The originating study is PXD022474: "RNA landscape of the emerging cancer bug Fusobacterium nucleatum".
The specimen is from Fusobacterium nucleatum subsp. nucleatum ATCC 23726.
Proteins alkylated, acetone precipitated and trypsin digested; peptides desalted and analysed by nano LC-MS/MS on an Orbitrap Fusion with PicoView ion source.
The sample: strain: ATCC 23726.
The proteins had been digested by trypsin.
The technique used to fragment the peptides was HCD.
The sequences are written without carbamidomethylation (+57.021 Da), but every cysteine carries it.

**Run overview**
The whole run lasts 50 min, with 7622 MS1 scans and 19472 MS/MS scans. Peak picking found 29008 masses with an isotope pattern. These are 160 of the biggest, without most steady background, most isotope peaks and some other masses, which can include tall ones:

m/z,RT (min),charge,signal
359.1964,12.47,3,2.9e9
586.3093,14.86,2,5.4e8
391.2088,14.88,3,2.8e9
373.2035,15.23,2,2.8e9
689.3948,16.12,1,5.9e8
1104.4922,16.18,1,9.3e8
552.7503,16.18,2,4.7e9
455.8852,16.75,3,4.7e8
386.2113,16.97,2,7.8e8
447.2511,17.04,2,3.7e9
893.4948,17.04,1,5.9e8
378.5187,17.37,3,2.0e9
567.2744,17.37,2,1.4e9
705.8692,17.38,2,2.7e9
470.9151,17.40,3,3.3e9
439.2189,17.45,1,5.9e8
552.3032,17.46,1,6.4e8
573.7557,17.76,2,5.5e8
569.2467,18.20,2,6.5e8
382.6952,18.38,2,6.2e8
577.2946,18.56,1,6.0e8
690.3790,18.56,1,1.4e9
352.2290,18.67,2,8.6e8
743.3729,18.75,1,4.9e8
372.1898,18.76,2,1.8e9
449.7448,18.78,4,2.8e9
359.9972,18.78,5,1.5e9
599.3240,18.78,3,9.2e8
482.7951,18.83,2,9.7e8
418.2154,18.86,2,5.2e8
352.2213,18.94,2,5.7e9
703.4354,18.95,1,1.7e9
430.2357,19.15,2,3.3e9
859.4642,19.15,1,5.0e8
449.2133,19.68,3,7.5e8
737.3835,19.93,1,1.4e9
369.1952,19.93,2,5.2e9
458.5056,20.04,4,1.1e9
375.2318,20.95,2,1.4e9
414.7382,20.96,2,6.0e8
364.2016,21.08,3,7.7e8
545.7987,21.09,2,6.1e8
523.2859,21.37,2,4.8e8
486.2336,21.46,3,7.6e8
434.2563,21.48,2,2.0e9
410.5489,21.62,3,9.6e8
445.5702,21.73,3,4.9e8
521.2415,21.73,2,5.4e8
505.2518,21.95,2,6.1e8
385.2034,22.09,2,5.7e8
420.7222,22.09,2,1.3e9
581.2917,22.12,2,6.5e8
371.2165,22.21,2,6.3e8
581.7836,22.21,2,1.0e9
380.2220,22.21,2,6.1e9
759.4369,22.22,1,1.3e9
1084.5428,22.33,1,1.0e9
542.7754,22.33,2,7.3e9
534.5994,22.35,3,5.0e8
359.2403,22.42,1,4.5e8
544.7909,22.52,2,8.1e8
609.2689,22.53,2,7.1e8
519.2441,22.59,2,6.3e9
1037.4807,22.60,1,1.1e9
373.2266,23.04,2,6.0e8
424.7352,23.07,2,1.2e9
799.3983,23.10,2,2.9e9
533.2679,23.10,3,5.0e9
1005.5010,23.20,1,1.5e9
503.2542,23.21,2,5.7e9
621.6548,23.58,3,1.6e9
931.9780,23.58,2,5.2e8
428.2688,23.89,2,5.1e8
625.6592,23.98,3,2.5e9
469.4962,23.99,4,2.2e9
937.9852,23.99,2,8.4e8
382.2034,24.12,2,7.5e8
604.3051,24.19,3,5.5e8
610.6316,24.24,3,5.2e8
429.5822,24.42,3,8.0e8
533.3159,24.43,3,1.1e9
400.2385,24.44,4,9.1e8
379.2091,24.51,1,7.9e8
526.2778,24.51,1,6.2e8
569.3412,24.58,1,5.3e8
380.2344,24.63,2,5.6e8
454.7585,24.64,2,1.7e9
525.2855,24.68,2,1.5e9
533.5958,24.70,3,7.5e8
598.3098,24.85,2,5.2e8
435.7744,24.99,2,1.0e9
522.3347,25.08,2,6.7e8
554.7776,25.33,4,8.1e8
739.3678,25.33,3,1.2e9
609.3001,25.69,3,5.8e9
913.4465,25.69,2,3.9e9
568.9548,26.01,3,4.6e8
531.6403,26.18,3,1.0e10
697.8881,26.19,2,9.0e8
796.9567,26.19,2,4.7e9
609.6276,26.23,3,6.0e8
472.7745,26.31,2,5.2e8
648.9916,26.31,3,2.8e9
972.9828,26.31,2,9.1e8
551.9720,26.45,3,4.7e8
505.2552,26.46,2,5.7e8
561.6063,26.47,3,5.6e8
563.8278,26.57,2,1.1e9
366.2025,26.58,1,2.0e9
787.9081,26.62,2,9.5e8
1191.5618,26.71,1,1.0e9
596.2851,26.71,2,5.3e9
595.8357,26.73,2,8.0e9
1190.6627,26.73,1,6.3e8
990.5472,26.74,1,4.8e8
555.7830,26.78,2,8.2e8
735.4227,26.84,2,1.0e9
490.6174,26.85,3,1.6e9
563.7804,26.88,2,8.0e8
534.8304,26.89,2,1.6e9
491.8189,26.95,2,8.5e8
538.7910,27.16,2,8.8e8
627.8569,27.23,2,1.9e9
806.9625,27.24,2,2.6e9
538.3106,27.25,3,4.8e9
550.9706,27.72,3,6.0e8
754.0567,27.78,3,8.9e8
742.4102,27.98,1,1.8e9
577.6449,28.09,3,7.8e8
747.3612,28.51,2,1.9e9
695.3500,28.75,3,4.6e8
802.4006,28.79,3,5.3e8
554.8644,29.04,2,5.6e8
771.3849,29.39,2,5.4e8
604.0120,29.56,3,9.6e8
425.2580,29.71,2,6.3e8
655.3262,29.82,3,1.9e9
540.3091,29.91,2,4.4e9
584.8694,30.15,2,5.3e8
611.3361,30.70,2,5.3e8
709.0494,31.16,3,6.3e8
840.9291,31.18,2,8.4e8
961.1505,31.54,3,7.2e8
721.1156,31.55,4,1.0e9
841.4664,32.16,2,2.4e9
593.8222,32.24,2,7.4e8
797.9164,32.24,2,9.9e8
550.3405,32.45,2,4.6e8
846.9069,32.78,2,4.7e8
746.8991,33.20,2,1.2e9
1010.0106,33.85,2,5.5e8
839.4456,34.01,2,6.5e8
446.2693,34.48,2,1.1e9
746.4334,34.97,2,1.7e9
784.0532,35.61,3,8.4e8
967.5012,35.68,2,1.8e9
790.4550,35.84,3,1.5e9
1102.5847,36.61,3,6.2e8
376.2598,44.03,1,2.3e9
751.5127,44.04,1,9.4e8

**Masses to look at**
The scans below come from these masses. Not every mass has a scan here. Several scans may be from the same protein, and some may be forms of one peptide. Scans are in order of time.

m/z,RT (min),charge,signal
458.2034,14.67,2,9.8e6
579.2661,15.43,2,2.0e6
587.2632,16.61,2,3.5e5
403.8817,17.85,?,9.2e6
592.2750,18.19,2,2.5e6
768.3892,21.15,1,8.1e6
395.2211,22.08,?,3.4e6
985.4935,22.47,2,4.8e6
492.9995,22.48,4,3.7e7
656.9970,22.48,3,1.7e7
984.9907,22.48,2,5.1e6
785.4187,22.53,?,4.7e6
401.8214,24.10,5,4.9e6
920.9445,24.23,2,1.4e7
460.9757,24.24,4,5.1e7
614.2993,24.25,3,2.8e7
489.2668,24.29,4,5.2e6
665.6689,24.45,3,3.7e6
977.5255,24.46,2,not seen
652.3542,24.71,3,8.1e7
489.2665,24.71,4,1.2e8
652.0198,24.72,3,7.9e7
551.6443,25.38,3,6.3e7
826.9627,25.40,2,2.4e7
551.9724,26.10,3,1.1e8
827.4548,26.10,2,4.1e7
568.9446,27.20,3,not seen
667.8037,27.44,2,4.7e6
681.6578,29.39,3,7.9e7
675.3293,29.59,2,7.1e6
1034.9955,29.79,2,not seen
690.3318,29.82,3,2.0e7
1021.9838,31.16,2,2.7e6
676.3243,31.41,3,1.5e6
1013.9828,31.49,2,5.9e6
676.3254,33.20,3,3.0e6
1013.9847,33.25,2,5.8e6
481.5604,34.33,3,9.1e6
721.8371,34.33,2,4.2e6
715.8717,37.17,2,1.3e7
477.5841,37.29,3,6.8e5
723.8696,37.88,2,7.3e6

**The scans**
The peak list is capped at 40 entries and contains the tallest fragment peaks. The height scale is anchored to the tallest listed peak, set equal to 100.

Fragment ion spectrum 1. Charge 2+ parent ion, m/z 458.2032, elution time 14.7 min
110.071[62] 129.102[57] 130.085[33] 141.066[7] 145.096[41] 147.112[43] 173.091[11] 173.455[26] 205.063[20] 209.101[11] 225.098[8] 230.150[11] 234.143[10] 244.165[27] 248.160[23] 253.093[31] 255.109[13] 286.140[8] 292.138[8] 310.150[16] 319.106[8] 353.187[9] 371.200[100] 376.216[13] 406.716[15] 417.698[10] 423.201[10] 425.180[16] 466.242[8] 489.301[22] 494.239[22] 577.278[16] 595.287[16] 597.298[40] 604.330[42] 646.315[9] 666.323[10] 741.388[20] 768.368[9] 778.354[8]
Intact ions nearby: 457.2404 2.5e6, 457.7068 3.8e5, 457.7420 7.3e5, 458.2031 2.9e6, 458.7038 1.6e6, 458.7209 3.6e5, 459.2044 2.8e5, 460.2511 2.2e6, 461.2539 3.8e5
Assignments:
y3 371.20
imm. H 110.07
y1-H2O 129.10
y1 147.11
y5 597.30
y1-NH3 130.09
b2 205.06
b3-CH4SO 255.11
y2 234.14
y3-H2O 353.19
y7 768.37
b3 319.11
b2-CH4SO 141.07
Best match: M[+15.9949]GNPEHSK (99%)

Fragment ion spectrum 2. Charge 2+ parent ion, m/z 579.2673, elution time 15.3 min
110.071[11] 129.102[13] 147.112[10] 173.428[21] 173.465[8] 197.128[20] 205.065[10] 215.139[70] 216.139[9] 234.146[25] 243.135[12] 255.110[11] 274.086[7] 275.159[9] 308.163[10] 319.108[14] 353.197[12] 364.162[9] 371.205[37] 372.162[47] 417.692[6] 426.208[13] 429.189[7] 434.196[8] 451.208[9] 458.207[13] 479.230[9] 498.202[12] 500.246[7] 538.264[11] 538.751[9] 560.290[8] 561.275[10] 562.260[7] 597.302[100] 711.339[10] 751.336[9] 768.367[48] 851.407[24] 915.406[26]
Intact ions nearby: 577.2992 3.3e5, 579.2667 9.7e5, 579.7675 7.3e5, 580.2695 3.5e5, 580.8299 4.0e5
Against scan 1, the neutral mass is about 242.13 Da heavier. The peaks in common include that scan's y1, y2, y3, y5 and y7.
Assignments:
y5 597.30
a2 215.14
y7 768.37
b3-H2O 372.16
y3 371.21
y8 915.41
y2 234.15
y8-CH4SO 851.41
int(M[+15.9949]GN) 319.11
y8++ 458.21
y1-H2O 129.10
y8-CH4SO++ 426.21
b2 243.14
y3-H2O 353.20
imm. H 110.07
y6 711.34
int(M[+15.9949]G) 205.07
y1 147.11
y7-NH3 751.34
int(PEH) 364.16
y4 500.25
Best match: EIM[+15.9949]GNPEHSK (99%)

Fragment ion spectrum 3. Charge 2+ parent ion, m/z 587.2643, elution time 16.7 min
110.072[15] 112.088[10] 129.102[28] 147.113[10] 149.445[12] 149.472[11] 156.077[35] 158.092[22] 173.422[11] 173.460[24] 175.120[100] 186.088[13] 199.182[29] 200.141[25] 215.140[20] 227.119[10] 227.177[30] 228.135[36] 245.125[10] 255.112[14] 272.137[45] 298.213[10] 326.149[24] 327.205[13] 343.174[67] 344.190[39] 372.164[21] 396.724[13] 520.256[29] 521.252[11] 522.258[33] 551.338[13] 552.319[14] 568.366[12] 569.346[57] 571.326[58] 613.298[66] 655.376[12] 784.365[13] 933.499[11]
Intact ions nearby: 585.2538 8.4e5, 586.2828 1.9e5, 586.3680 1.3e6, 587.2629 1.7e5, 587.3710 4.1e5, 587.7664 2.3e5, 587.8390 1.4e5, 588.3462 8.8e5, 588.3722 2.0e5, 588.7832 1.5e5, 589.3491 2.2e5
Assignments:
y5 613.30
y1-H2O 129.10
b3-H2O 372.16
a2 215.14
imm. H 110.07
y7 784.37
y1 147.11
Best match: EIM[+15.9949]GNP[+15.9949]EHSK (25%) / EIM[+15.9949]GNPEH[+15.9949]SK (15%) / other (60%)

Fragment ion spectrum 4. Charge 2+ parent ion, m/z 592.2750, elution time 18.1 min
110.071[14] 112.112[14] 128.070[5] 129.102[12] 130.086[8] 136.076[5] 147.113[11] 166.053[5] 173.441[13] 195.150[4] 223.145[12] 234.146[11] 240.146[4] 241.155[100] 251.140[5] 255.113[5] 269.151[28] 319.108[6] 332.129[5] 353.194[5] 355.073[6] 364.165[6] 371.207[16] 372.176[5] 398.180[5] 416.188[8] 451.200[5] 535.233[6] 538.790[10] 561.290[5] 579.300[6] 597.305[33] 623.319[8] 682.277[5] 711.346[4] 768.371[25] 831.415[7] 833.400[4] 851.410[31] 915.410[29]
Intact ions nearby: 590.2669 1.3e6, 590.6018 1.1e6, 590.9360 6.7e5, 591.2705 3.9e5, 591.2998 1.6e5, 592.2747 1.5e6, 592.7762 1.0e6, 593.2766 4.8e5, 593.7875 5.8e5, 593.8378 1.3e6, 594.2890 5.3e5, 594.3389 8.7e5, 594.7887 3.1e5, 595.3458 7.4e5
Compared with scan 2, the neutral mass is about 26.02 Da heavier. Shared peaks include scan 2's y1, y2, y3, y5, y6, y7 and y8. Moved by the same mass: scan 2's b2 to 269.15.
Assignments:
a2 241.16
y5 597.31
y8-CH4SO 851.41
y8 915.41
b2 269.15
y7 768.37
y3 371.21
imm. H 110.07
y1-H2O 129.10
y2 234.15
y1 147.11
y1-NH3 130.09
b3 416.19
y5-H2O 579.30
int(M[+15.9949]GN) 319.11
int(PEH) 364.17
b2-H2O 251.14
y3-H2O 353.19
b3-H2O 398.18
a1 128.07
int(PEHS) 451.20
y6 711.35
Best match: [+26.0157]-EIM[+15.9949]GNPEHSK (80%) / other (20%)

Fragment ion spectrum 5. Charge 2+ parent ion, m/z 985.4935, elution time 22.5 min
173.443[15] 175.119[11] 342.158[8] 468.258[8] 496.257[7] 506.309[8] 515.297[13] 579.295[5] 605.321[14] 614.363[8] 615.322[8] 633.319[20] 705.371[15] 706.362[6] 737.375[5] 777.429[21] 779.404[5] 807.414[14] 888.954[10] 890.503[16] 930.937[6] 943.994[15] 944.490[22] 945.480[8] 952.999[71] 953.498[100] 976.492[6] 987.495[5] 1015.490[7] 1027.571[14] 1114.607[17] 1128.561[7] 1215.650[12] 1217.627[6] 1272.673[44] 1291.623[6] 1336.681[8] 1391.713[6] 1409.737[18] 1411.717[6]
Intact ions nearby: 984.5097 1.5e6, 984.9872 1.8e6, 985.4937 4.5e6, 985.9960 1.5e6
Assignments:
prec-CH4SO++ isotope 953.50
prec-CH4SO++ 953.00
y12-CH4SO 1272.67
y7-CH4SO 777.43
b5 633.32
y13-CH4SO 1409.74
y10-CH4SO 1114.61
y13-CH4SO++ 705.37
y9-CH4SO 1027.57
a5 605.32
y5-CH4SO 515.30
y11-CH4SO 1215.65
y1 175.12
y12 1336.68
y6-CH4SO 614.36
b4 496.26
b9 1015.49
b10 1128.56
b11 1291.62
prec-NH3++ 976.49
y13++ 737.38
y5 579.30
Best match: KYGFHGTSHLYVSGIM[+15.9949]R isolated at M+1 (90%)

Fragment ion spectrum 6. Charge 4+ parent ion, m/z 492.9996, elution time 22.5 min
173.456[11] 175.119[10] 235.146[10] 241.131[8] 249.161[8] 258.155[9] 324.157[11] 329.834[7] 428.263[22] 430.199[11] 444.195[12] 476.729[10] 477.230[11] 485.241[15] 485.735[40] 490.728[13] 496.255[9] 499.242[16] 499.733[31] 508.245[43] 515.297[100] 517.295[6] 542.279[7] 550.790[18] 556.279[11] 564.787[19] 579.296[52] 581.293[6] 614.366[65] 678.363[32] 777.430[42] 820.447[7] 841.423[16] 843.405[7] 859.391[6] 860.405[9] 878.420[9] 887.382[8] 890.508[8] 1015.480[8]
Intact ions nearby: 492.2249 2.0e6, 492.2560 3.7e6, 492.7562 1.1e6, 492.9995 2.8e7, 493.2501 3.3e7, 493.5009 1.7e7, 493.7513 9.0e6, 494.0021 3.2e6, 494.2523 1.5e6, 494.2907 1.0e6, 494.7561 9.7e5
Assignments:
y5-CH4SO 515.30
y6-CH4SO 614.37
y5 579.30
b9++ 508.25
y7-CH4SO 777.43
y6 678.36
b9-NH3++ 499.73
y4-CH4SO 428.26
b10++ 564.79
y7 841.42
b9-H2O++ 499.24
b10-NH3++ 556.28
y1 175.12
b4 496.26
b8 878.42
b8-H2O 860.41
y8-CH4SO 890.51
b9 1015.48
y10-NH3++ 581.29
Best match: KYGFHGTSHLYVSGIM[+15.9949]R (90%)

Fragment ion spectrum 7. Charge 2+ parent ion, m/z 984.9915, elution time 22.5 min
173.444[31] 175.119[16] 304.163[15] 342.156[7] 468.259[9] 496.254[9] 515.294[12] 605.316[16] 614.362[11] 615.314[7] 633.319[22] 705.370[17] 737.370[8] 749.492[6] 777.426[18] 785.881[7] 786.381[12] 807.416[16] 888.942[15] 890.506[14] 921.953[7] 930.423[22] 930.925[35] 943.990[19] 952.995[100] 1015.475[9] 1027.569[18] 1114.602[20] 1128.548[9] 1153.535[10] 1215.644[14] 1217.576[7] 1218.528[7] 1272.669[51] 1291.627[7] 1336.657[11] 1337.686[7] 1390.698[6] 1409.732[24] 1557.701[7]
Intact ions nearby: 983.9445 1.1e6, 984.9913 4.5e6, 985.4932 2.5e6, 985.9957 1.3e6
Same neutral mass as scan 6, at another charge and at about the same time. The peaks in common include that scan's b4, b9 and y1.
Assignments:
prec-CH4SO++ 953.00
y12-CH4SO 1272.67
y13-CH4SO 1409.73
b5 633.32
y10-CH4SO 1114.60
y7-CH4SO 777.43
y9-CH4SO 1027.57
y13-CH4SO++ 705.37
y1 175.12
a5 605.32
b16-H2O++ 888.94
y11-CH4SO 1215.64
y8-CH4SO 890.51
y5-CH4SO 515.29
y12 1336.66
y6-CH4SO 614.36
b4 496.25
a4 468.26
b10 1128.55
b9 1015.48
y13++ 737.37
b5-H2O 615.31
b11 1291.63
b12 1390.70
Best match: KYGFHGTSHLYVSGIM[+15.9949]R (90%)

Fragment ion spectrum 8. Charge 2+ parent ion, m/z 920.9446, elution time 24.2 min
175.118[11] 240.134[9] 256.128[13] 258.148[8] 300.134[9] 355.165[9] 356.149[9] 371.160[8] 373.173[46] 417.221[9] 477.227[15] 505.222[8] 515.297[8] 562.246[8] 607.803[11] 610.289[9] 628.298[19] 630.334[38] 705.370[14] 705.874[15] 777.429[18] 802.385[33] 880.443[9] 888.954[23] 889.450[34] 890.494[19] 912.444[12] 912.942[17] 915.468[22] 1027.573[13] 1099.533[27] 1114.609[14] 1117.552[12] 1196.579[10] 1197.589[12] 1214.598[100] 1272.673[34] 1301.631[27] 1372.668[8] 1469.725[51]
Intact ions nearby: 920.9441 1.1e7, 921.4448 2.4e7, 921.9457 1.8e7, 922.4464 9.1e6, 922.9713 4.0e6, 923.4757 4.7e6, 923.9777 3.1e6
Assignments:
y12-CH4SO 1272.67
y14-NH3++ 802.39
y7-CH4SO 777.43
prec-NH3++ isotope 912.94
a4 477.23
y9-CH4SO 1027.57
prec-NH3++ 912.44
y1 175.12
y5-CH4SO 515.30
b5 562.25
b4 505.22
Best match: YGFHGTSHLYVSGIM[+15.9949]R (60%) / other (40%)

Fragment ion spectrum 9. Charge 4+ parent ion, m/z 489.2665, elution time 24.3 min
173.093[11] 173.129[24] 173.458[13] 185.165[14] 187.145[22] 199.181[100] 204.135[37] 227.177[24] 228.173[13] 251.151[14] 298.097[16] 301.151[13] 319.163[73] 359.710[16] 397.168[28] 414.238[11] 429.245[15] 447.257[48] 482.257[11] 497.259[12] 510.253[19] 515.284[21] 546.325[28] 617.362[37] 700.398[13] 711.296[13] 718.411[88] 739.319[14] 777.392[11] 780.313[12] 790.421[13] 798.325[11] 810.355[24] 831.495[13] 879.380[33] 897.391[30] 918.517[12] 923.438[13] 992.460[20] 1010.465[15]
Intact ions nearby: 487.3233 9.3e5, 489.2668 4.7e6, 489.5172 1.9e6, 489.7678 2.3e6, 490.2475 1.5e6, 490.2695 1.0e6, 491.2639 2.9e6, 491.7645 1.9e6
Assignments:
a2 199.18
y7 718.41
y3 319.16
y4 447.26
y6 617.36
y2 204.14
y5 546.33
int(VCH) 397.17
b2 227.18
y11-NH3++ 515.28
b10-NH3++ 510.25
int(CH) 298.10
y7++ 359.71
y4-H2O 429.25
int(HL) 251.15
y8 831.50
y7-H2O 700.40
y3-H2O 301.15
int(VK) 228.17
y9 918.52
int(TA) 173.09
int(AVKD) 414.24
Best match: IIVCHLGN[+0.9840]GASITAVKDGK (80%) / other (20%)

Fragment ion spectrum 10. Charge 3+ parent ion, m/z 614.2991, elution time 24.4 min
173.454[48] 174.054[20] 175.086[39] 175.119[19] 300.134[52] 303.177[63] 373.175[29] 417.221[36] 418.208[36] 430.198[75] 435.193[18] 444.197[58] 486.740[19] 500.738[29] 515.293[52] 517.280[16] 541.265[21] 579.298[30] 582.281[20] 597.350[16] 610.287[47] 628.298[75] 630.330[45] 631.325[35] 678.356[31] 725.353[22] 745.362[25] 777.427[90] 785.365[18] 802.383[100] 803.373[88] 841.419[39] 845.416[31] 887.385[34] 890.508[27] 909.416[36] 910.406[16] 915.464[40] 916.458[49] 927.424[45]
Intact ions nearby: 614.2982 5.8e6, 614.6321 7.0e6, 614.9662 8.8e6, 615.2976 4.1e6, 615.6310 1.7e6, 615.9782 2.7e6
Against scan 6, the neutral mass is about 128.09 Da lighter. Shared peaks include scan 6's y1, y5, y6 and y7. Moved by the same mass, divided by the ion's charge: scan 6's b9 to 887.39 (b8 here), b9++ to 444.20 (b8++ here), b10++ to 500.74 (b9++ here).
Assignments:
y14-NH3++ 802.38
y7-CH4SO 777.43
b8++ 444.20
y5-CH4SO 515.29
y7 841.42
y3-NH3 418.21
y11-H2O++ 631.33
b8 887.39
y6 678.36
y5 579.30
b9++ 500.74
b10++ 582.28
y1 175.12
b8-H2O++ 435.19
Best match: YGFHGTSHLYVSGIM[+15.9949]R (90%)

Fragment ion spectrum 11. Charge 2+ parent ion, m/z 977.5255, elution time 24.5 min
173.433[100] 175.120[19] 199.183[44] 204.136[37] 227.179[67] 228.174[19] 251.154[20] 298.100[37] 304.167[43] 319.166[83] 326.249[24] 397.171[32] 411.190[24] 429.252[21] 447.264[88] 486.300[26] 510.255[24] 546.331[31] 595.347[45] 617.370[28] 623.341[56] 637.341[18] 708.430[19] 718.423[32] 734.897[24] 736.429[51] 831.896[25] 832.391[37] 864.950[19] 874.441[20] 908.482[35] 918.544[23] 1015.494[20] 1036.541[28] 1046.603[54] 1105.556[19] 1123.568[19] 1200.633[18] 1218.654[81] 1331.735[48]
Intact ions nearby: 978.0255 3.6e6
Assignments:
y4 447.26
y3 319.17
y13 1218.65
b2 227.18
b5 623.34
y11 1046.60
b6 736.43
y14 1331.74
a5 595.35
a2 199.18
int(CH) 298.10
y2 204.14
b8 908.48
y7 718.42
int(VCH) 397.17
y5 546.33
b10 1036.54
y6 617.37
y15++ 734.90
b3 326.25
int(CHL) 411.19
b10-NH3++ 510.26
y9 918.54
y4-H2O 429.25
int(HL) 251.15
b11 1123.57
b11-H2O 1105.56
int(VK) 228.17
a6 708.43
y13-H2O 1200.63
Best match: IIVCHLGN[+0.9840]GASITAVKDGK (99%)

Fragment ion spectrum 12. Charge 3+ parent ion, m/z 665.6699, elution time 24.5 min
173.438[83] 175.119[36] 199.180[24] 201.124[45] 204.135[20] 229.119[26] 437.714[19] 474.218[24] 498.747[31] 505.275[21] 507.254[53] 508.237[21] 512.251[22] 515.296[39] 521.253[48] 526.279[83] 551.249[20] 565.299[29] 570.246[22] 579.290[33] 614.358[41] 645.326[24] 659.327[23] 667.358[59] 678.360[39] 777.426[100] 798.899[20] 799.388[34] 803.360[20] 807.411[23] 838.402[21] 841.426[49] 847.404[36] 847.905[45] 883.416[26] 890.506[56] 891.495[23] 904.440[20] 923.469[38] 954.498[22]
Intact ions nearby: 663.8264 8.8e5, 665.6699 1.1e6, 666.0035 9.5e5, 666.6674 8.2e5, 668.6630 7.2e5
Assignments:
y7-CH4SO 777.43
y8-CH4SO 890.51
y7 841.43
b9++ 521.25
y6-CH4SO 614.36
y5-CH4SO 515.30
y6 678.36
y1 175.12
b7-H2O 799.39
y5 579.29
b5 659.33
b9-H2O++ 512.25
y8 954.50
b8 904.44
Best match: [+26.0157]-KYGFHGTSHLYVSGIM[+15.9949]R (35%) / other (65%)

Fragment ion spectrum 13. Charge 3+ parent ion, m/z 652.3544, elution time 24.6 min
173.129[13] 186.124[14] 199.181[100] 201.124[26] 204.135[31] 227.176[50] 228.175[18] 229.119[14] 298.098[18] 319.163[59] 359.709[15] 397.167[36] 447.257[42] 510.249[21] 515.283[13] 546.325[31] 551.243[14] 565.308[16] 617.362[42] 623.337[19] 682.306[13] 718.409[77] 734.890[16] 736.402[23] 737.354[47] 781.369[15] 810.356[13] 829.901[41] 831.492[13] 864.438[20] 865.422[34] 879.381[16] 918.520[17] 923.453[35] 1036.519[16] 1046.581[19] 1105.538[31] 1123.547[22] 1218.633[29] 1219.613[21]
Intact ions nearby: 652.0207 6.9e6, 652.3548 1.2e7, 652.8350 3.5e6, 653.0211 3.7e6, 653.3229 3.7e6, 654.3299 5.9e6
Assignments:
a2 199.18
y7 718.41
y3 319.16
b2 227.18
y4 447.26
y6 617.36
int(VCH) 397.17
b11-H2O 1105.54
y5 546.33
y2 204.14
y13 1218.63
int(SI) 201.12
b11 1123.55
b12-NH3 1219.61
b10-NH3++ 510.25
y17++ 864.44
b5 623.34
y11 1046.58
int(CH) 298.10
y9 918.52
y15++ 734.89
b10 1036.52
y7++ 359.71
y2-H2O 186.12
int(SI-CO) 173.13
y8 831.49
y11-NH3++ 515.28
Best match: IIVCHLGN[+0.9840]GASITAVKDGK isolated at M+1 (90%)

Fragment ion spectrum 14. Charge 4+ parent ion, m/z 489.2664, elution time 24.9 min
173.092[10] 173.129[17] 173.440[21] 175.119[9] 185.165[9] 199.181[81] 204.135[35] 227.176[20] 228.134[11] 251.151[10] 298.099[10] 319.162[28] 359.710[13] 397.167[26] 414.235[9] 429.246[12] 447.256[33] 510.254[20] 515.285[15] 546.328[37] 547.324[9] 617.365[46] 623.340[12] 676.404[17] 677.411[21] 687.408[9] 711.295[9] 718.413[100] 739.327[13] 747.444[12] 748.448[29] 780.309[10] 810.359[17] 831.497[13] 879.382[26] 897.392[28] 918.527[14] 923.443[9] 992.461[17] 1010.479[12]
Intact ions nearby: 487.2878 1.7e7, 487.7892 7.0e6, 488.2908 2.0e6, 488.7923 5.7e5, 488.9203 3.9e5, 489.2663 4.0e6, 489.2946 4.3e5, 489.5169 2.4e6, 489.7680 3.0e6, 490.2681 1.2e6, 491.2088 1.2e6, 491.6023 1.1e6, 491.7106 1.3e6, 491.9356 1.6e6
Same neutral mass as scan 11, at another charge and at about the same time. Recurring here: that scan's b5, y2, y3, y4, y5, y6, y7 and y9.
Assignments:
y7 718.41
a2 199.18
y6 617.37
y5 546.33
y2 204.14
y4 447.26
y3 319.16
int(VCH) 397.17
b10-NH3++ 510.25
b2 227.18
y11-NH3++ 515.29
y9 918.53
y8 831.50
y7++ 359.71
b5 623.34
y4-H2O 429.25
int(CH) 298.10
int(HL) 251.15
int(TA) 173.09
int(AVKD) 414.24
Best match: IIVCHLGN[+0.9840]GASITAVKDGK (90%)

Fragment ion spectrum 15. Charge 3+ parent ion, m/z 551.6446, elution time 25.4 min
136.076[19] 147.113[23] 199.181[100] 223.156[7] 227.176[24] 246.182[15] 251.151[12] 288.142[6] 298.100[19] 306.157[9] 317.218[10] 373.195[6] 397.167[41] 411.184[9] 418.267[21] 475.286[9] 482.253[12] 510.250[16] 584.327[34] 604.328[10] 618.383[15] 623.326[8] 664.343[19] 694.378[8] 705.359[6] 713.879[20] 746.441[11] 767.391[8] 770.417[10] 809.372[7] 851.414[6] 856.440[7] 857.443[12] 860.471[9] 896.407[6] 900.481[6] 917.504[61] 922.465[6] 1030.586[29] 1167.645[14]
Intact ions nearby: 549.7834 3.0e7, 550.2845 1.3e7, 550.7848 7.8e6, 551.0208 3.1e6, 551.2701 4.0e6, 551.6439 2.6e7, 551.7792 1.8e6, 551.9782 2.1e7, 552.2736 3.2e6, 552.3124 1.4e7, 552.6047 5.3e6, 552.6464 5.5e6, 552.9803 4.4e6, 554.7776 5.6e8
Against scan 11, this peptide measures about 301.12 Da lighter. The peaks in common include scan 11's b2 and b5. Shifted by that mass, divided by the ion's charge: that scan's y15++ to 584.33 (y12++ here).
Assignments:
a2 199.18
y10 917.50
int(VCH) 397.17
y12++ 584.33
y11 1030.59
b2 227.18
y1 147.11
y4 418.27
y14++ 713.88
y13++ 664.34
int(IVCH) 510.25
y6 618.38
y2 246.18
y12 1167.65
int(HL) 251.15
y8 746.44
y3 317.22
y15++ 770.42
y9 860.47
int(CHL) 411.18
b5 623.33
int(HL-CO) 223.16
y14-NH3++ 705.36
y10-NH3 900.48
Best match: IIVCHLGNGASITAVK (99%)

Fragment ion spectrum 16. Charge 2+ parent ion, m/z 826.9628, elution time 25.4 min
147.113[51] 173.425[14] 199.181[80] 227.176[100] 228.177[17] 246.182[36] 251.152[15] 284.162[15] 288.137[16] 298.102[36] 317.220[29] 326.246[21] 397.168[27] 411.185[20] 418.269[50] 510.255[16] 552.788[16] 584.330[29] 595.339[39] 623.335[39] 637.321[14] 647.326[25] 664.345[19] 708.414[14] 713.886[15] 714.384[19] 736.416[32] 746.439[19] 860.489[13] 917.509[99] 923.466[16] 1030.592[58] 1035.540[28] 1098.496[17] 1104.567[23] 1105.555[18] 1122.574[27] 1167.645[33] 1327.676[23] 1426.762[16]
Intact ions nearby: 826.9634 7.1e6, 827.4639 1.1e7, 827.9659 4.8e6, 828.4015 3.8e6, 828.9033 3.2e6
The same neutral mass as scan 15, at another charge and at about the same time. Recurring here: scan 15's y8, y9, y10, y11, y12, y12++, y13++ and y14++.
Assignments:
b2 227.18
y10 917.51
a2 199.18
y11 1030.59
y1 147.11
y4 418.27
a5 595.34
b5 623.34
y2 246.18
y12 1167.65
b6 736.42
y3 317.22
y12++ 584.33
b10 1035.54
b11 1122.57
int(VCH) 397.17
b11-H2O 1104.57
y13 1327.68
b3 326.25
int(CHL) 411.19
y8 746.44
y13++ 664.35
y14++ isotope 714.38
b11-NH3 1105.56
int(IVCH) 510.26
y14 1426.76
b11-H2O++ 552.79
int(HL) 251.15
y14++ 713.89
y9 860.49
Best match: IIVCHLGNGASITAVK (99%)

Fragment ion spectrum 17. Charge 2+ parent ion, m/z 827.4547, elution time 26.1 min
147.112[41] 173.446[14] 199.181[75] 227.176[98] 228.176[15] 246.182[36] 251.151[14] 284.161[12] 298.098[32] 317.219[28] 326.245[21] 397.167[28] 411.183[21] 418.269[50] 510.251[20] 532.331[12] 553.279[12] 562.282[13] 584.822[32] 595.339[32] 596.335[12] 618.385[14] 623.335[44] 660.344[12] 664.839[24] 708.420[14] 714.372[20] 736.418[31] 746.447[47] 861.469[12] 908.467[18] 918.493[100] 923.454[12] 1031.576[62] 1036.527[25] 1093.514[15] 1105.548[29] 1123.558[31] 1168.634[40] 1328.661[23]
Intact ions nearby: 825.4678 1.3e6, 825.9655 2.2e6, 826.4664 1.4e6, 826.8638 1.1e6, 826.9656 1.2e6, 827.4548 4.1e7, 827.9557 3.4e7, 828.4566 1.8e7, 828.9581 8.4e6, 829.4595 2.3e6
Compared with scan 15, this peptide measures about 0.98 Da heavier. Shared peaks include scan 15's b2, b5, y1, y2, y3, y4, y6 and y8. Shifted by that mass, divided by the ion's charge: scan 15's y9 to 861.47, y10 to 918.49, y11 to 1031.58, y12 to 1168.63, y12++ to 584.82.
Assignments:
y10 918.49
b2 227.18
a2 199.18
y11 1031.58
y4 418.27
y8 746.45
b5 623.34
y1 147.11
y12 1168.63
y2 246.18
a5 595.34
int(CH) 298.10
y12++ 584.82
b6 736.42
b11 1123.56
b11-H2O 1105.55
int(VCH) 397.17
y3 317.22
b10 1036.53
y13++ 664.84
y13 1328.66
b3 326.25
int(CHL) 411.18
y14++ 714.37
b10-NH3++ 510.25
b8 908.47
b2 isotope 228.18
int(HL) 251.15
y6 618.39
a6 708.42
b11++ 562.28
y9 861.47
b11-H2O++ 553.28
b13-H2O++ 660.34
Best match: IIVCHLGN[+0.9840]GASITAVK (99%)

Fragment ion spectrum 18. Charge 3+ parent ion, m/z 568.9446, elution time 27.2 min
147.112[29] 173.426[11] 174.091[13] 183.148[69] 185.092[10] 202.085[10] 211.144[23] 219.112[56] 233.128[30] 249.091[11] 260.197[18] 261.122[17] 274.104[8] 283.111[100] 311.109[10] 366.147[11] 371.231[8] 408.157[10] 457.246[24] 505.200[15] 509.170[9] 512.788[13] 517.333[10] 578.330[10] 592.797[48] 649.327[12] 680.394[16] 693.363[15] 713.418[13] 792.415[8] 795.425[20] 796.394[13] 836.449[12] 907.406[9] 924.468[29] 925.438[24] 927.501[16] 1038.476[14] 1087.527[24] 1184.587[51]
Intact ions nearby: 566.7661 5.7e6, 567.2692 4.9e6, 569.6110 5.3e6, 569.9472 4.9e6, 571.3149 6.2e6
Assignments:
a2 283.11
int(PL-CO) 183.15
y9 1184.59
y9++ 592.80
int(YP-CO) 233.13
y1 147.11
y7 924.47
b4-CH4SO 457.25
y8 1087.53
int(PL) 211.14
y6 795.43
y2 260.20
int(YP) 261.12
y5 680.39
y10++ 649.33
b2 311.11
y4 517.33
b3 408.16
y3-H2O 371.23
Best match: M[+15.9949]YPLPYEDYKELK (99%)

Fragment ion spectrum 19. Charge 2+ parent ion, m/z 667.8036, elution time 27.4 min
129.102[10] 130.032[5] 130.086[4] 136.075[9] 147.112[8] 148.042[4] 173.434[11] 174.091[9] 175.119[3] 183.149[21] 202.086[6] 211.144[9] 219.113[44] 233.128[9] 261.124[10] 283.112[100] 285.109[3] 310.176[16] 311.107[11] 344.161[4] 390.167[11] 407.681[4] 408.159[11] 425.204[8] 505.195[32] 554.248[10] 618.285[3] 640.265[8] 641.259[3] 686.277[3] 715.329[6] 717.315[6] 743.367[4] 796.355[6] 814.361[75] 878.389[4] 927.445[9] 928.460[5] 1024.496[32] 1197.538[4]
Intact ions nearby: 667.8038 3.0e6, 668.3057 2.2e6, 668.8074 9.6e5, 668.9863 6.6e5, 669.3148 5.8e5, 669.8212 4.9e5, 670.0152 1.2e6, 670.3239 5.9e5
Against scan 18, this peptide measures about 370.22 Da lighter. Recurring here: that scan's b2, b3 and y1. Shifted by that mass: that scan's y5 to 310.18 (y2 here), y6 to 425.20 (y3 here), y7 to 554.25 (y4 here), y8 to 717.32 (y5 here), y9 to 814.36 (y6 here).
Assignments:
a2 283.11
y6 814.36
y8 1024.50
int(PYED) 505.20
int(PL-CO) 183.15
y2 310.18
b3 408.16
int(PYE) 390.17
b2 311.11
y1-H2O 129.10
int(YP) 261.12
y4 554.25
y7 927.45
int(YP-CO) 233.13
int(PL) 211.14
imm. Y 136.08
y3 425.20
y1 147.11
int(PLPYED) 715.33
y6-H2O 796.36
y5 717.32
b3-CH4SO 344.16
y6++ 407.68
y1-NH3 130.09
Best match: M[+15.9949]YPLPYEDYK (99%)

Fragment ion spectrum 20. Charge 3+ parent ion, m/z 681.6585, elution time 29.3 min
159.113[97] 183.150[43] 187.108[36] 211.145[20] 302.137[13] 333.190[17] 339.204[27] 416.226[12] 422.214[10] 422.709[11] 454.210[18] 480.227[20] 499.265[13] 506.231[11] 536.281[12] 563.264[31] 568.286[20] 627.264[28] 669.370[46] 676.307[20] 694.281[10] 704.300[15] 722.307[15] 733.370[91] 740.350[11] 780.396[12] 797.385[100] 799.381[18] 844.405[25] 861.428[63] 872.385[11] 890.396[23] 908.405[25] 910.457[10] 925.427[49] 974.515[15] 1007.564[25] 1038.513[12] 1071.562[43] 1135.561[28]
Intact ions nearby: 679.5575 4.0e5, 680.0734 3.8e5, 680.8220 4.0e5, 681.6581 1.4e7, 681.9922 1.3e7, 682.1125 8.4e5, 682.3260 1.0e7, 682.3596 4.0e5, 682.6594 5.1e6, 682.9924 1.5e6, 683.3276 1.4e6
Assignments:
a2 159.11
y8 925.43
b2 187.11
y10 1135.56
y5 627.26
int(PLQ) 339.20
b9 908.41
b9-CH4SO 844.41
b9-H2O 890.40
y10++ 568.29
y8-H2O++ 454.21
y3 333.19
b3 302.14
y9 1038.51
y6 740.35
b7 694.28
Best match: SVDTSM[+15.9949]GLTPLQGLMM[+31.9898]GTR (45%) / SVDTSM[+15.9949]GLTPLQGLM[+31.9898]MGTR (45%)

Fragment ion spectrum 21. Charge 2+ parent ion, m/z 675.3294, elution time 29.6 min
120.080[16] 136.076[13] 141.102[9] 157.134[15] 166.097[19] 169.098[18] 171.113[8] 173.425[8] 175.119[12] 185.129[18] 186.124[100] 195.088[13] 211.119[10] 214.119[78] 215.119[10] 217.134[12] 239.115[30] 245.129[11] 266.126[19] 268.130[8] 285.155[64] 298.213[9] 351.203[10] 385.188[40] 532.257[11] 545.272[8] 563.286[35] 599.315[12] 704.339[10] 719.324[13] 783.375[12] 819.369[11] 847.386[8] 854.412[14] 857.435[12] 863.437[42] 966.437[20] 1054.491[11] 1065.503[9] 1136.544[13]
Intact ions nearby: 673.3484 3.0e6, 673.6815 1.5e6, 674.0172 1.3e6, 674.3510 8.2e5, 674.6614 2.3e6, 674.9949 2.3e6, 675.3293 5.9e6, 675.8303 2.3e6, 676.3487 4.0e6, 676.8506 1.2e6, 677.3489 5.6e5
Assignments:
a2 186.12
b2 214.12
b3 285.16
y3 385.19
y8 966.44
int(HQ) 266.13
imm. F 120.08
y10 1136.54
y4 532.26
y7 819.37
y6 704.34
y9 1065.50
int(VA) 171.11
b3-NH3 268.13
Best match: NVAVFDTAFHQT (99%)

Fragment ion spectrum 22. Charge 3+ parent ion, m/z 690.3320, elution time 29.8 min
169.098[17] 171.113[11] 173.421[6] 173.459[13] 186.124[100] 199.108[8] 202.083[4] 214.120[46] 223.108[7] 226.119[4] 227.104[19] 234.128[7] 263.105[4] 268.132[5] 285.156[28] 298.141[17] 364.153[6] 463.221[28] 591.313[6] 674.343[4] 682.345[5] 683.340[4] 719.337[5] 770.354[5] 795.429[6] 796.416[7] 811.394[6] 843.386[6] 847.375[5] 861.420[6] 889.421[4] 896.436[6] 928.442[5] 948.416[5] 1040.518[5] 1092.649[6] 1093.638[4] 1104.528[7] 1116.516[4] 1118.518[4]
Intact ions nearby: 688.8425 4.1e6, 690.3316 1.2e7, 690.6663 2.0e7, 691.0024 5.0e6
Compared with scan 21, the neutral mass is about 719.33 Da heavier. Recurring here: scan 21's b2 and b3. Moved by the same mass: that scan's y3 to 1104.53 (y9 here).
Assignments:
a2 186.12
b2 214.12
y4 463.22
b3 285.16
int(PE) 227.10
int(PEA) 298.14
int(VA) 171.11
int(PE-CO) 199.11
y9 1104.53
y14-CH4SO++ 811.39
y5 591.31
int(FDT) 364.15
y14++ 843.39
y16-CH4SO++ 896.44
y9-CH4SO 1040.52
y16++ 928.44
b3-NH3 268.13
int(FD) 263.11
Best match: NVAVFDTAFHQTM[+15.9949]KPEAF (85%) / other (15%)

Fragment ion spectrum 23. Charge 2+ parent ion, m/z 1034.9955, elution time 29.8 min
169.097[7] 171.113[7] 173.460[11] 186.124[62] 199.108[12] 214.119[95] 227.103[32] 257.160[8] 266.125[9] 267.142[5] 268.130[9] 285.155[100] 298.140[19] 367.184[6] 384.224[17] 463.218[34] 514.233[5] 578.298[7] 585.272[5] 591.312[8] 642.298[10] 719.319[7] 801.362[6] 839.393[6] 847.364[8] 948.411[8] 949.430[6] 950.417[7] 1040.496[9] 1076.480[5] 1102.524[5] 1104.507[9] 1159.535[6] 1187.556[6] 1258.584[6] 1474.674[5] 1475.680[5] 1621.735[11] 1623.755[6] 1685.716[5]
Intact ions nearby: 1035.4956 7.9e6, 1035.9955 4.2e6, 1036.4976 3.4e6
The same neutral mass as scan 22, at another charge and at about the same time. Recurring here: that scan's b2, b3, y4, y5 and y9.
Assignments:
b3 285.16
b2 214.12
a2 186.12
y4 463.22
int(PE) 227.10
int(PEA) 298.14
b4 384.22
int(PE-CO) 199.11
b3-NH3 268.13
y9 1104.51
int(HQ) 266.13
y5 591.31
a3 257.16
y8-NH3 950.42
int(VA) 171.11
y7 839.39
y8-H2O 949.43
b10 1102.52
b3-H2O 267.14
Best match: NVAVFDTAFHQTM[+15.9949]KPEAF (90%)

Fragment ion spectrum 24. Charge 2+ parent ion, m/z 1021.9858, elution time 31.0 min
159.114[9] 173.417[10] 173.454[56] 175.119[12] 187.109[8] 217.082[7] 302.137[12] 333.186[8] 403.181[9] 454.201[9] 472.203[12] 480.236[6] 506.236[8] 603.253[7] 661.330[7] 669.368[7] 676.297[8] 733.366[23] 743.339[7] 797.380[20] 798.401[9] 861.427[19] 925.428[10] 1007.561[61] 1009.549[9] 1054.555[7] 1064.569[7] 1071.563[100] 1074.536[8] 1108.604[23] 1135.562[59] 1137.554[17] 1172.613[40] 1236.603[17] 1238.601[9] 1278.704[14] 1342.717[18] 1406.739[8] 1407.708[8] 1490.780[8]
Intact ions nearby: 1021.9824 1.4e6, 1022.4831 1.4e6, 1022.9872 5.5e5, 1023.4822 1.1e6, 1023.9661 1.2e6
Assignments:
y10 1135.56
y7 797.38
y11 1236.60
y1 175.12
b3 302.14
b5-H2O 472.20
y8 925.43
a2 159.11
b4 403.18
b2 187.11
y3 333.19
y13 1406.74
Best match: SVDTSM[+15.9949]GLTPLQGLM[+31.9898]MGTR (50%) / SVDTSM[+15.9949]GLTPLQGLMM[+31.9898]GTR (40%)

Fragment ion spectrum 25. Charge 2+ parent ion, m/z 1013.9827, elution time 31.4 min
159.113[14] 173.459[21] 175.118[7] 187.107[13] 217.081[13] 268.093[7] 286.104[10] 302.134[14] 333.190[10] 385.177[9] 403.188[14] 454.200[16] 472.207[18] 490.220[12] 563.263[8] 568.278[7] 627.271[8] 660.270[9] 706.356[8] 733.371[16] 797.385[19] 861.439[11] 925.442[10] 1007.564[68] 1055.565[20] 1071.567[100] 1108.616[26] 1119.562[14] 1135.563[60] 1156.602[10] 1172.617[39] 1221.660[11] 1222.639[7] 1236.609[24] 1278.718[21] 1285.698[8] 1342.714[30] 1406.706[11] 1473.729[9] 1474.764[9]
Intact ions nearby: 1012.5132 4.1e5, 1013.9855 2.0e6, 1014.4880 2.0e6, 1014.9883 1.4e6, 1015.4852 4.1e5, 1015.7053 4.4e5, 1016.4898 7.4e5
Assignments:
y10-CH4SO 1071.57
y10 1135.56
y11-CH4SO 1172.62
y13-CH4SO 1342.71
y11 1236.61
b5-H2O 472.21
y7-CH4SO 733.37
b4 403.19
b3 302.13
a2 159.11
b2 187.11
b5 490.22
y13 1406.71
y3 333.19
b4-H2O 385.18
b7-H2O 660.27
y12-CH4SO 1285.70
y5 627.27
y5-CH4SO 563.26
y10++ 568.28
y1 175.12
Best match: SVDTSMGLTPLQGLM[+15.9949]M[+15.9949]GTR (99%)

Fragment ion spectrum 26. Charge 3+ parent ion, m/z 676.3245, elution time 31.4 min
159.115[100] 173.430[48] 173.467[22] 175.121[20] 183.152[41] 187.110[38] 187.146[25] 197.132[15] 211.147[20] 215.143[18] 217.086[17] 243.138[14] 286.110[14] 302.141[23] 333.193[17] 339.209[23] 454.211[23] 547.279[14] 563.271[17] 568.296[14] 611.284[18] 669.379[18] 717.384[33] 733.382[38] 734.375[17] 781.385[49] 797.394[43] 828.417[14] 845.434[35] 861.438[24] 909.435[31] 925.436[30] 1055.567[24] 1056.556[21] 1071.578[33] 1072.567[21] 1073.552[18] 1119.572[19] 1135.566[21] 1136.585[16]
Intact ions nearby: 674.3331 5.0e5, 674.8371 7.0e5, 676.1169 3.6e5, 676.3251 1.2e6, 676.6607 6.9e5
The same neutral mass as scan 25, in a different charge state and at about the same time. A modification may sit on another residue here, which would move the fragments between the two sites. The peaks in common include scan 25's b2, b3, y1 and y3.
Assignments:
a2 159.12
y7 781.39
b2 187.11
y8-CH4SO 845.43
y8 909.44
b3 302.14
y1 175.12
y10 1119.57
y3 333.19
Best match: SVDTSM[+15.9949]GLTPLQGLM[+15.9949]MGTR (55%) / SVDTSM[+15.9949]GLTPLQGLMM[+15.9949]GTR (35%)

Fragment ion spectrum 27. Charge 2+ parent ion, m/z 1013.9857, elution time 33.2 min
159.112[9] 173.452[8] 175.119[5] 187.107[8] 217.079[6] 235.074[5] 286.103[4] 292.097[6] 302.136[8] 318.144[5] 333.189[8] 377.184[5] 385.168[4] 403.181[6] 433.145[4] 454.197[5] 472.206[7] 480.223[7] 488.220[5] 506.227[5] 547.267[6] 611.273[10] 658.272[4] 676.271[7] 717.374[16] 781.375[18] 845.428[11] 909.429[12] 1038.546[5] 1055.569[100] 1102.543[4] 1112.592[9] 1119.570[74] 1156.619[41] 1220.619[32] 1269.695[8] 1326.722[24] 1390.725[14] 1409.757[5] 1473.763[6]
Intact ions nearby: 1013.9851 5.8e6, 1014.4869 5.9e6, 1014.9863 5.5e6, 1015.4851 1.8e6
The same precursor as scan 25, but 2 min later. A modification may sit on another residue here, which would move the fragments between the two sites. Recurring here: scan 25's b2, b3, b4, y1 and y3.
Assignments:
y10-CH4SO 1055.57
y10 1119.57
y11-CH4SO 1156.62
y11 1220.62
y13-CH4SO 1326.72
y7 781.38
y7-CH4SO 717.37
y13 1390.73
y8 909.43
y8-CH4SO 845.43
y5 611.27
a2 159.11
b2 187.11
y12-CH4SO 1269.70
y3 333.19
b3 302.14
b5-H2O 472.21
y4 480.22
b7-H2O 676.27
int(SM[+15.9949]G) 292.10
b4 403.18
y5-CH4SO 547.27
y14-CH4SO 1473.76
y1 175.12
int(SM[+15.9949]) 235.07
b4-H2O 385.17
y10-NH3 1102.54
Best match: SVDTSM[+15.9949]GLTPLQGLMM[+15.9949]GTR (95%) / SVDTSM[+15.9949]GLTPLQGLM[+15.9949]MGTR (5%)

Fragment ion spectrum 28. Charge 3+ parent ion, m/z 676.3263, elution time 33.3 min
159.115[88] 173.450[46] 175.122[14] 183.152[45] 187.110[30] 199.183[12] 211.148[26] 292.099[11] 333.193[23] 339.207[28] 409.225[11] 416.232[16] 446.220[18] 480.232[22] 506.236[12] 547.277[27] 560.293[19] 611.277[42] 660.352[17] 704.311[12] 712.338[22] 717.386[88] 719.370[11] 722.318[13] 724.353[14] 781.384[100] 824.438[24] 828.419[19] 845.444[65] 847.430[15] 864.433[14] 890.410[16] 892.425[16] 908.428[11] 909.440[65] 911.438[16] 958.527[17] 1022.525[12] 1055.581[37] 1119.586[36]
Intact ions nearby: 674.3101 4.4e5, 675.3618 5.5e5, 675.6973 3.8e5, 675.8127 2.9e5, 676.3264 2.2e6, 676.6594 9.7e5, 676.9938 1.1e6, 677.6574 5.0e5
Same neutral mass as scan 27, at another charge and at about the same time. Shared peaks include that scan's b2, y1, y3, y4, y5, y7, y8 and y10.
Assignments:
y7 781.38
y7-CH4SO 717.39
a2 159.12
y8-CH4SO 845.44
y8 909.44
y5 611.28
y10-CH4SO 1055.58
y10 1119.59
b2 187.11
int(PLQ) 339.21
y5-CH4SO 547.28
y3 333.19
y4 480.23
y10++ 560.29
y8-H2O++ 446.22
y9-CH4SO 958.53
y8-NH3 892.43
b9-H2O 890.41
y4-CH4SO 416.23
y6 724.35
y1 175.12
y9 1022.53
b9 908.43
int(SM[+15.9949]G) 292.10
Best match: SVDTSM[+15.9949]GLTPLQGLMM[+15.9949]GTR (95%)

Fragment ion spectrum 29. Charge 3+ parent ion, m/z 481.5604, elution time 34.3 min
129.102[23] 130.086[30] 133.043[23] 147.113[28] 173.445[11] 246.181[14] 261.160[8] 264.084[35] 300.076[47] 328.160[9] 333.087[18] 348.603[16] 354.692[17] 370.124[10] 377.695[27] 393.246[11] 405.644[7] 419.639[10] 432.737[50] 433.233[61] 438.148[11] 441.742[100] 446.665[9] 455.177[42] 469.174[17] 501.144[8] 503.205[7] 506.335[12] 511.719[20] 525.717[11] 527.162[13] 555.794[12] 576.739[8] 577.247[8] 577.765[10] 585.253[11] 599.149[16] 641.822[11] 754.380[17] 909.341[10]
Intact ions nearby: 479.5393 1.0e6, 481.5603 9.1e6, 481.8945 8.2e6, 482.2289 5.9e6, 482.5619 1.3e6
Assignments:
y1-NH3 130.09
y1 147.11
a1 133.04
y1-H2O 129.10
b3 333.09
b5 599.15
y2 246.18
y10++ 555.79
y4 506.34
y3 393.25
y12++ 641.82
Best match: CGDIDPAAVLFVK, carrying a calcium ion in place of two protons (+37.947 Da) at an undetermined site (90%)

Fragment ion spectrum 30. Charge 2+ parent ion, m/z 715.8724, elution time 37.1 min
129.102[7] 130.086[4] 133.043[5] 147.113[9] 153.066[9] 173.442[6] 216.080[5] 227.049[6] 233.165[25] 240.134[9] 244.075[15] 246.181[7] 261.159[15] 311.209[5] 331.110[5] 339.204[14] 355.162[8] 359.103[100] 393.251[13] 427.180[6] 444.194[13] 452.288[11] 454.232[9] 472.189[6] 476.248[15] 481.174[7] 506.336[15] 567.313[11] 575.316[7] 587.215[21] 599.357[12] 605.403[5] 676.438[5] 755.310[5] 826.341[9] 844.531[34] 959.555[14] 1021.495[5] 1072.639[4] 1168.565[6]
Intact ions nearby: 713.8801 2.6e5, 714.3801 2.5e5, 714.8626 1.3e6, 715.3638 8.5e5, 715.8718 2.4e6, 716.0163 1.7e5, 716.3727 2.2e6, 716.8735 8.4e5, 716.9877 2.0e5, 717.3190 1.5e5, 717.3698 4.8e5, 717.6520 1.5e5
Relative to scan 29, this peptide measures about 11.93 Da lighter. The peaks in common include scan 29's y1, y2, y3 and y4. Moved by the same mass: that scan's b5 to 587.22.
Assignments:
b3 359.10
y8 844.53
int(LF-CO) 233.17
b5 587.22
y4 506.34
b2 244.08
int(LF) 261.16
y9 959.56
int(PAAV) 339.20
y3 393.25
a4 444.19
int(PAAVLF) 599.36
int(PAAVL) 452.29
y1 147.11
int(PAA) 240.13
b8 826.34
int(DPAA) 355.16
y2 246.18
y1-H2O 129.10
b4 472.19
y5 605.40
a2 216.08
b7 755.31
imm. C(cam) 133.04
a3 331.11
y6 676.44
y10 1072.64
y1-NH3 130.09
Best match: [+26.0157]-CGDIDPAAVLFVK (90%)

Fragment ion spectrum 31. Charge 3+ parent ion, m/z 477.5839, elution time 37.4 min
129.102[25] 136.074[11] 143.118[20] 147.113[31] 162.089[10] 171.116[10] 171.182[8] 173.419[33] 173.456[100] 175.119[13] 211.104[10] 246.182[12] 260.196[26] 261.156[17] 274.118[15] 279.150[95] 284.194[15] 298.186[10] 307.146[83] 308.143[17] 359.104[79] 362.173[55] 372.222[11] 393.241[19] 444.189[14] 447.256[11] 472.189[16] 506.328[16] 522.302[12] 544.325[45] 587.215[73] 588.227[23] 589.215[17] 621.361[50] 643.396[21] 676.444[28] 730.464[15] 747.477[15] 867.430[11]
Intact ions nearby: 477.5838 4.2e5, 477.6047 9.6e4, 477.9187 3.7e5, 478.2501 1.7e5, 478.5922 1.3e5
Same neutral mass as scan 30, at another charge and at about the same time. The peaks in common include that scan's b3, b4, b5, y1, y2, y4 and y6.
Assignments:
b3 359.10
b5 587.22
y1 147.11
y6 676.44
y1-H2O 129.10
b4 472.19
y4 506.33
y7 747.48
y7-NH3 730.46
y2 246.18
Best match: [+26.0157]-CGDIDPAAVLFVK (85%) / other (15%)

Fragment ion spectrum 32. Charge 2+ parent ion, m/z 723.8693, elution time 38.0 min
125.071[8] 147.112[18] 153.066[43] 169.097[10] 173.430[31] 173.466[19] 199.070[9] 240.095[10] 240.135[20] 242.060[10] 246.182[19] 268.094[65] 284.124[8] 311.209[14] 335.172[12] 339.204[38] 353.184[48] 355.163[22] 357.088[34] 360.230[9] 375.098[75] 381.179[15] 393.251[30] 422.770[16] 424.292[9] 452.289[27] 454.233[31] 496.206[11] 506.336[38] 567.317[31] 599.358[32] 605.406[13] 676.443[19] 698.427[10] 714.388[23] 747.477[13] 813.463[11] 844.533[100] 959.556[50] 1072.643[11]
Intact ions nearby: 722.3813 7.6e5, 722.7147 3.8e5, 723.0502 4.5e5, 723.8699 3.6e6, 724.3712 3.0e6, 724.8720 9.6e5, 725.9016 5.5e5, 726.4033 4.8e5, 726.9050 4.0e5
Relative to scan 29, this peptide measures about 4.06 Da heavier. Recurring here: that scan's y1, y2, y3 and y4.
Assignments:
y8 844.53
b3 375.10
y9 959.56
int(PAAV) 339.20
y4 506.34
b3-H2O 357.09
int(PAAVLF) 599.36
y3 393.25
int(PAAVL) 452.29
int(DPAA) 355.16
int(PAA) 240.14
y2 246.18
y6 676.44
y1 147.11
y8++ 422.77
y5 605.41
y7 747.48
y10 1072.64
b2-H2O 242.06
int(PA) 169.10
int(VLF) 360.23
int(DPA) 284.12
Best match: [+42.0106]-CGDIDPAAVLFVK (85%) / other (15%)

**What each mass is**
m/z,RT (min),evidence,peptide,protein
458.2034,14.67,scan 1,M[+15.9949]GNPEHSK,ackA
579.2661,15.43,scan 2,EIM[+15.9949]GNPEHSK,ackA
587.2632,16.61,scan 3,EIM[+15.9949]GNP[+15.9949]EHSK (only a guess),"ackA, if the peptide is right"
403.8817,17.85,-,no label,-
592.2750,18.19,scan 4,[+26.0157]-EIM[+15.9949]GNPEHSK (uncertain),"ackA, if the peptide is right"
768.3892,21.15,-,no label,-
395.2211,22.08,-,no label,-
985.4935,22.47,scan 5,KYGFHGTSHLYVSGIM[+15.9949]R isolated at M+1,ackA
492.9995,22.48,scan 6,KYGFHGTSHLYVSGIM[+15.9949]R,ackA
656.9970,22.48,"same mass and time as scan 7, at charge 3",KYGFHGTSHLYVSGIM[+15.9949]R,ackA
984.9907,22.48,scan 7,KYGFHGTSHLYVSGIM[+15.9949]R,ackA
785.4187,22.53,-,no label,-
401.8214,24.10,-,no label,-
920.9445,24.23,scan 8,YGFHGTSHLYVSGIM[+15.9949]R (uncertain),"ackA, if the peptide is right"
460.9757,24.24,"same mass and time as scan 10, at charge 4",YGFHGTSHLYVSGIM[+15.9949]R,ackA
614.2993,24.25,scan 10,YGFHGTSHLYVSGIM[+15.9949]R,ackA
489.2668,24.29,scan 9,IIVCHLGN[+0.9840]GASITAVKDGK (uncertain),"ackA, if the peptide is right"
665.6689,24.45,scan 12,[+26.0157]-KYGFHGTSHLYVSGIM[+15.9949]R (only a guess),"ackA, if the peptide is right"
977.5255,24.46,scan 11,IIVCHLGN[+0.9840]GASITAVKDGK,ackA
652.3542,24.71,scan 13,IIVCHLGN[+0.9840]GASITAVKDGK isolated at M+1,ackA
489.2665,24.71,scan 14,IIVCHLGN[+0.9840]GASITAVKDGK,ackA
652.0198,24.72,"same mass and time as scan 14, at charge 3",IIVCHLGN[+0.9840]GASITAVKDGK,ackA
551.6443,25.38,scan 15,IIVCHLGNGASITAVK,ackA
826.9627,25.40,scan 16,IIVCHLGNGASITAVK,ackA
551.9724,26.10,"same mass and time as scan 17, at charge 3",IIVCHLGN[+0.9840]GASITAVK,ackA
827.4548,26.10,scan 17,IIVCHLGN[+0.9840]GASITAVK,ackA
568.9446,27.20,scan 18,M[+15.9949]YPLPYEDYKELK,ackA
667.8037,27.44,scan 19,M[+15.9949]YPLPYEDYK,ackA
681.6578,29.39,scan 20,SVDTSM[+15.9949]GLTPLQGLMM[+31.9898]GTR (site uncertain),ackA
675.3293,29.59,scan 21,NVAVFDTAFHQT,ackA
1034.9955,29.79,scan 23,NVAVFDTAFHQTM[+15.9949]KPEAF,ackA
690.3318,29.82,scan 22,NVAVFDTAFHQTM[+15.9949]KPEAF,ackA
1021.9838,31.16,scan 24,SVDTSM[+15.9949]GLTPLQGLM[+31.9898]MGTR (site uncertain),ackA
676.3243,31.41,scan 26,SVDTSM[+15.9949]GLTPLQGLM[+15.9949]MGTR (site uncertain),ackA
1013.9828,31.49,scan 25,SVDTSMGLTPLQGLM[+15.9949]M[+15.9949]GTR,ackA
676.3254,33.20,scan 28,SVDTSM[+15.9949]GLTPLQGLMM[+15.9949]GTR,ackA
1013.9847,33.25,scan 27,SVDTSM[+15.9949]GLTPLQGLMM[+15.9949]GTR (site uncertain),ackA
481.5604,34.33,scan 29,"CGDIDPAAVLFVK plus a calcium ion in place of two protons (+37.947 Da), site not determined",ackA
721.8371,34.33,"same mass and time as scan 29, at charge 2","CGDIDPAAVLFVK, carrying a calcium ion in place of two protons (+37.947 Da) at an undetermined site",ackA
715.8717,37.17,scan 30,[+26.0157]-CGDIDPAAVLFVK,ackA
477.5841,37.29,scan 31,[+26.0157]-CGDIDPAAVLFVK,ackA
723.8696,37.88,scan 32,[+42.0106]-CGDIDPAAVLFVK,ackA

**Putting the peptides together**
- Scans 1, 2, 5, 6, 7, 10, 11, 13, 14, 15, 16, 17, 18, 19, 20, 21, 22, 23, 24, 25, 26, 27, 28, 29, 30, 31 and 32: 12 peptides of Acetate kinase (ackA, Q8RED7). These scans cover residues 144-174 and 177-254 of its 398 residues. Scans 3, 4, 8, 9 and 12 may belong here too.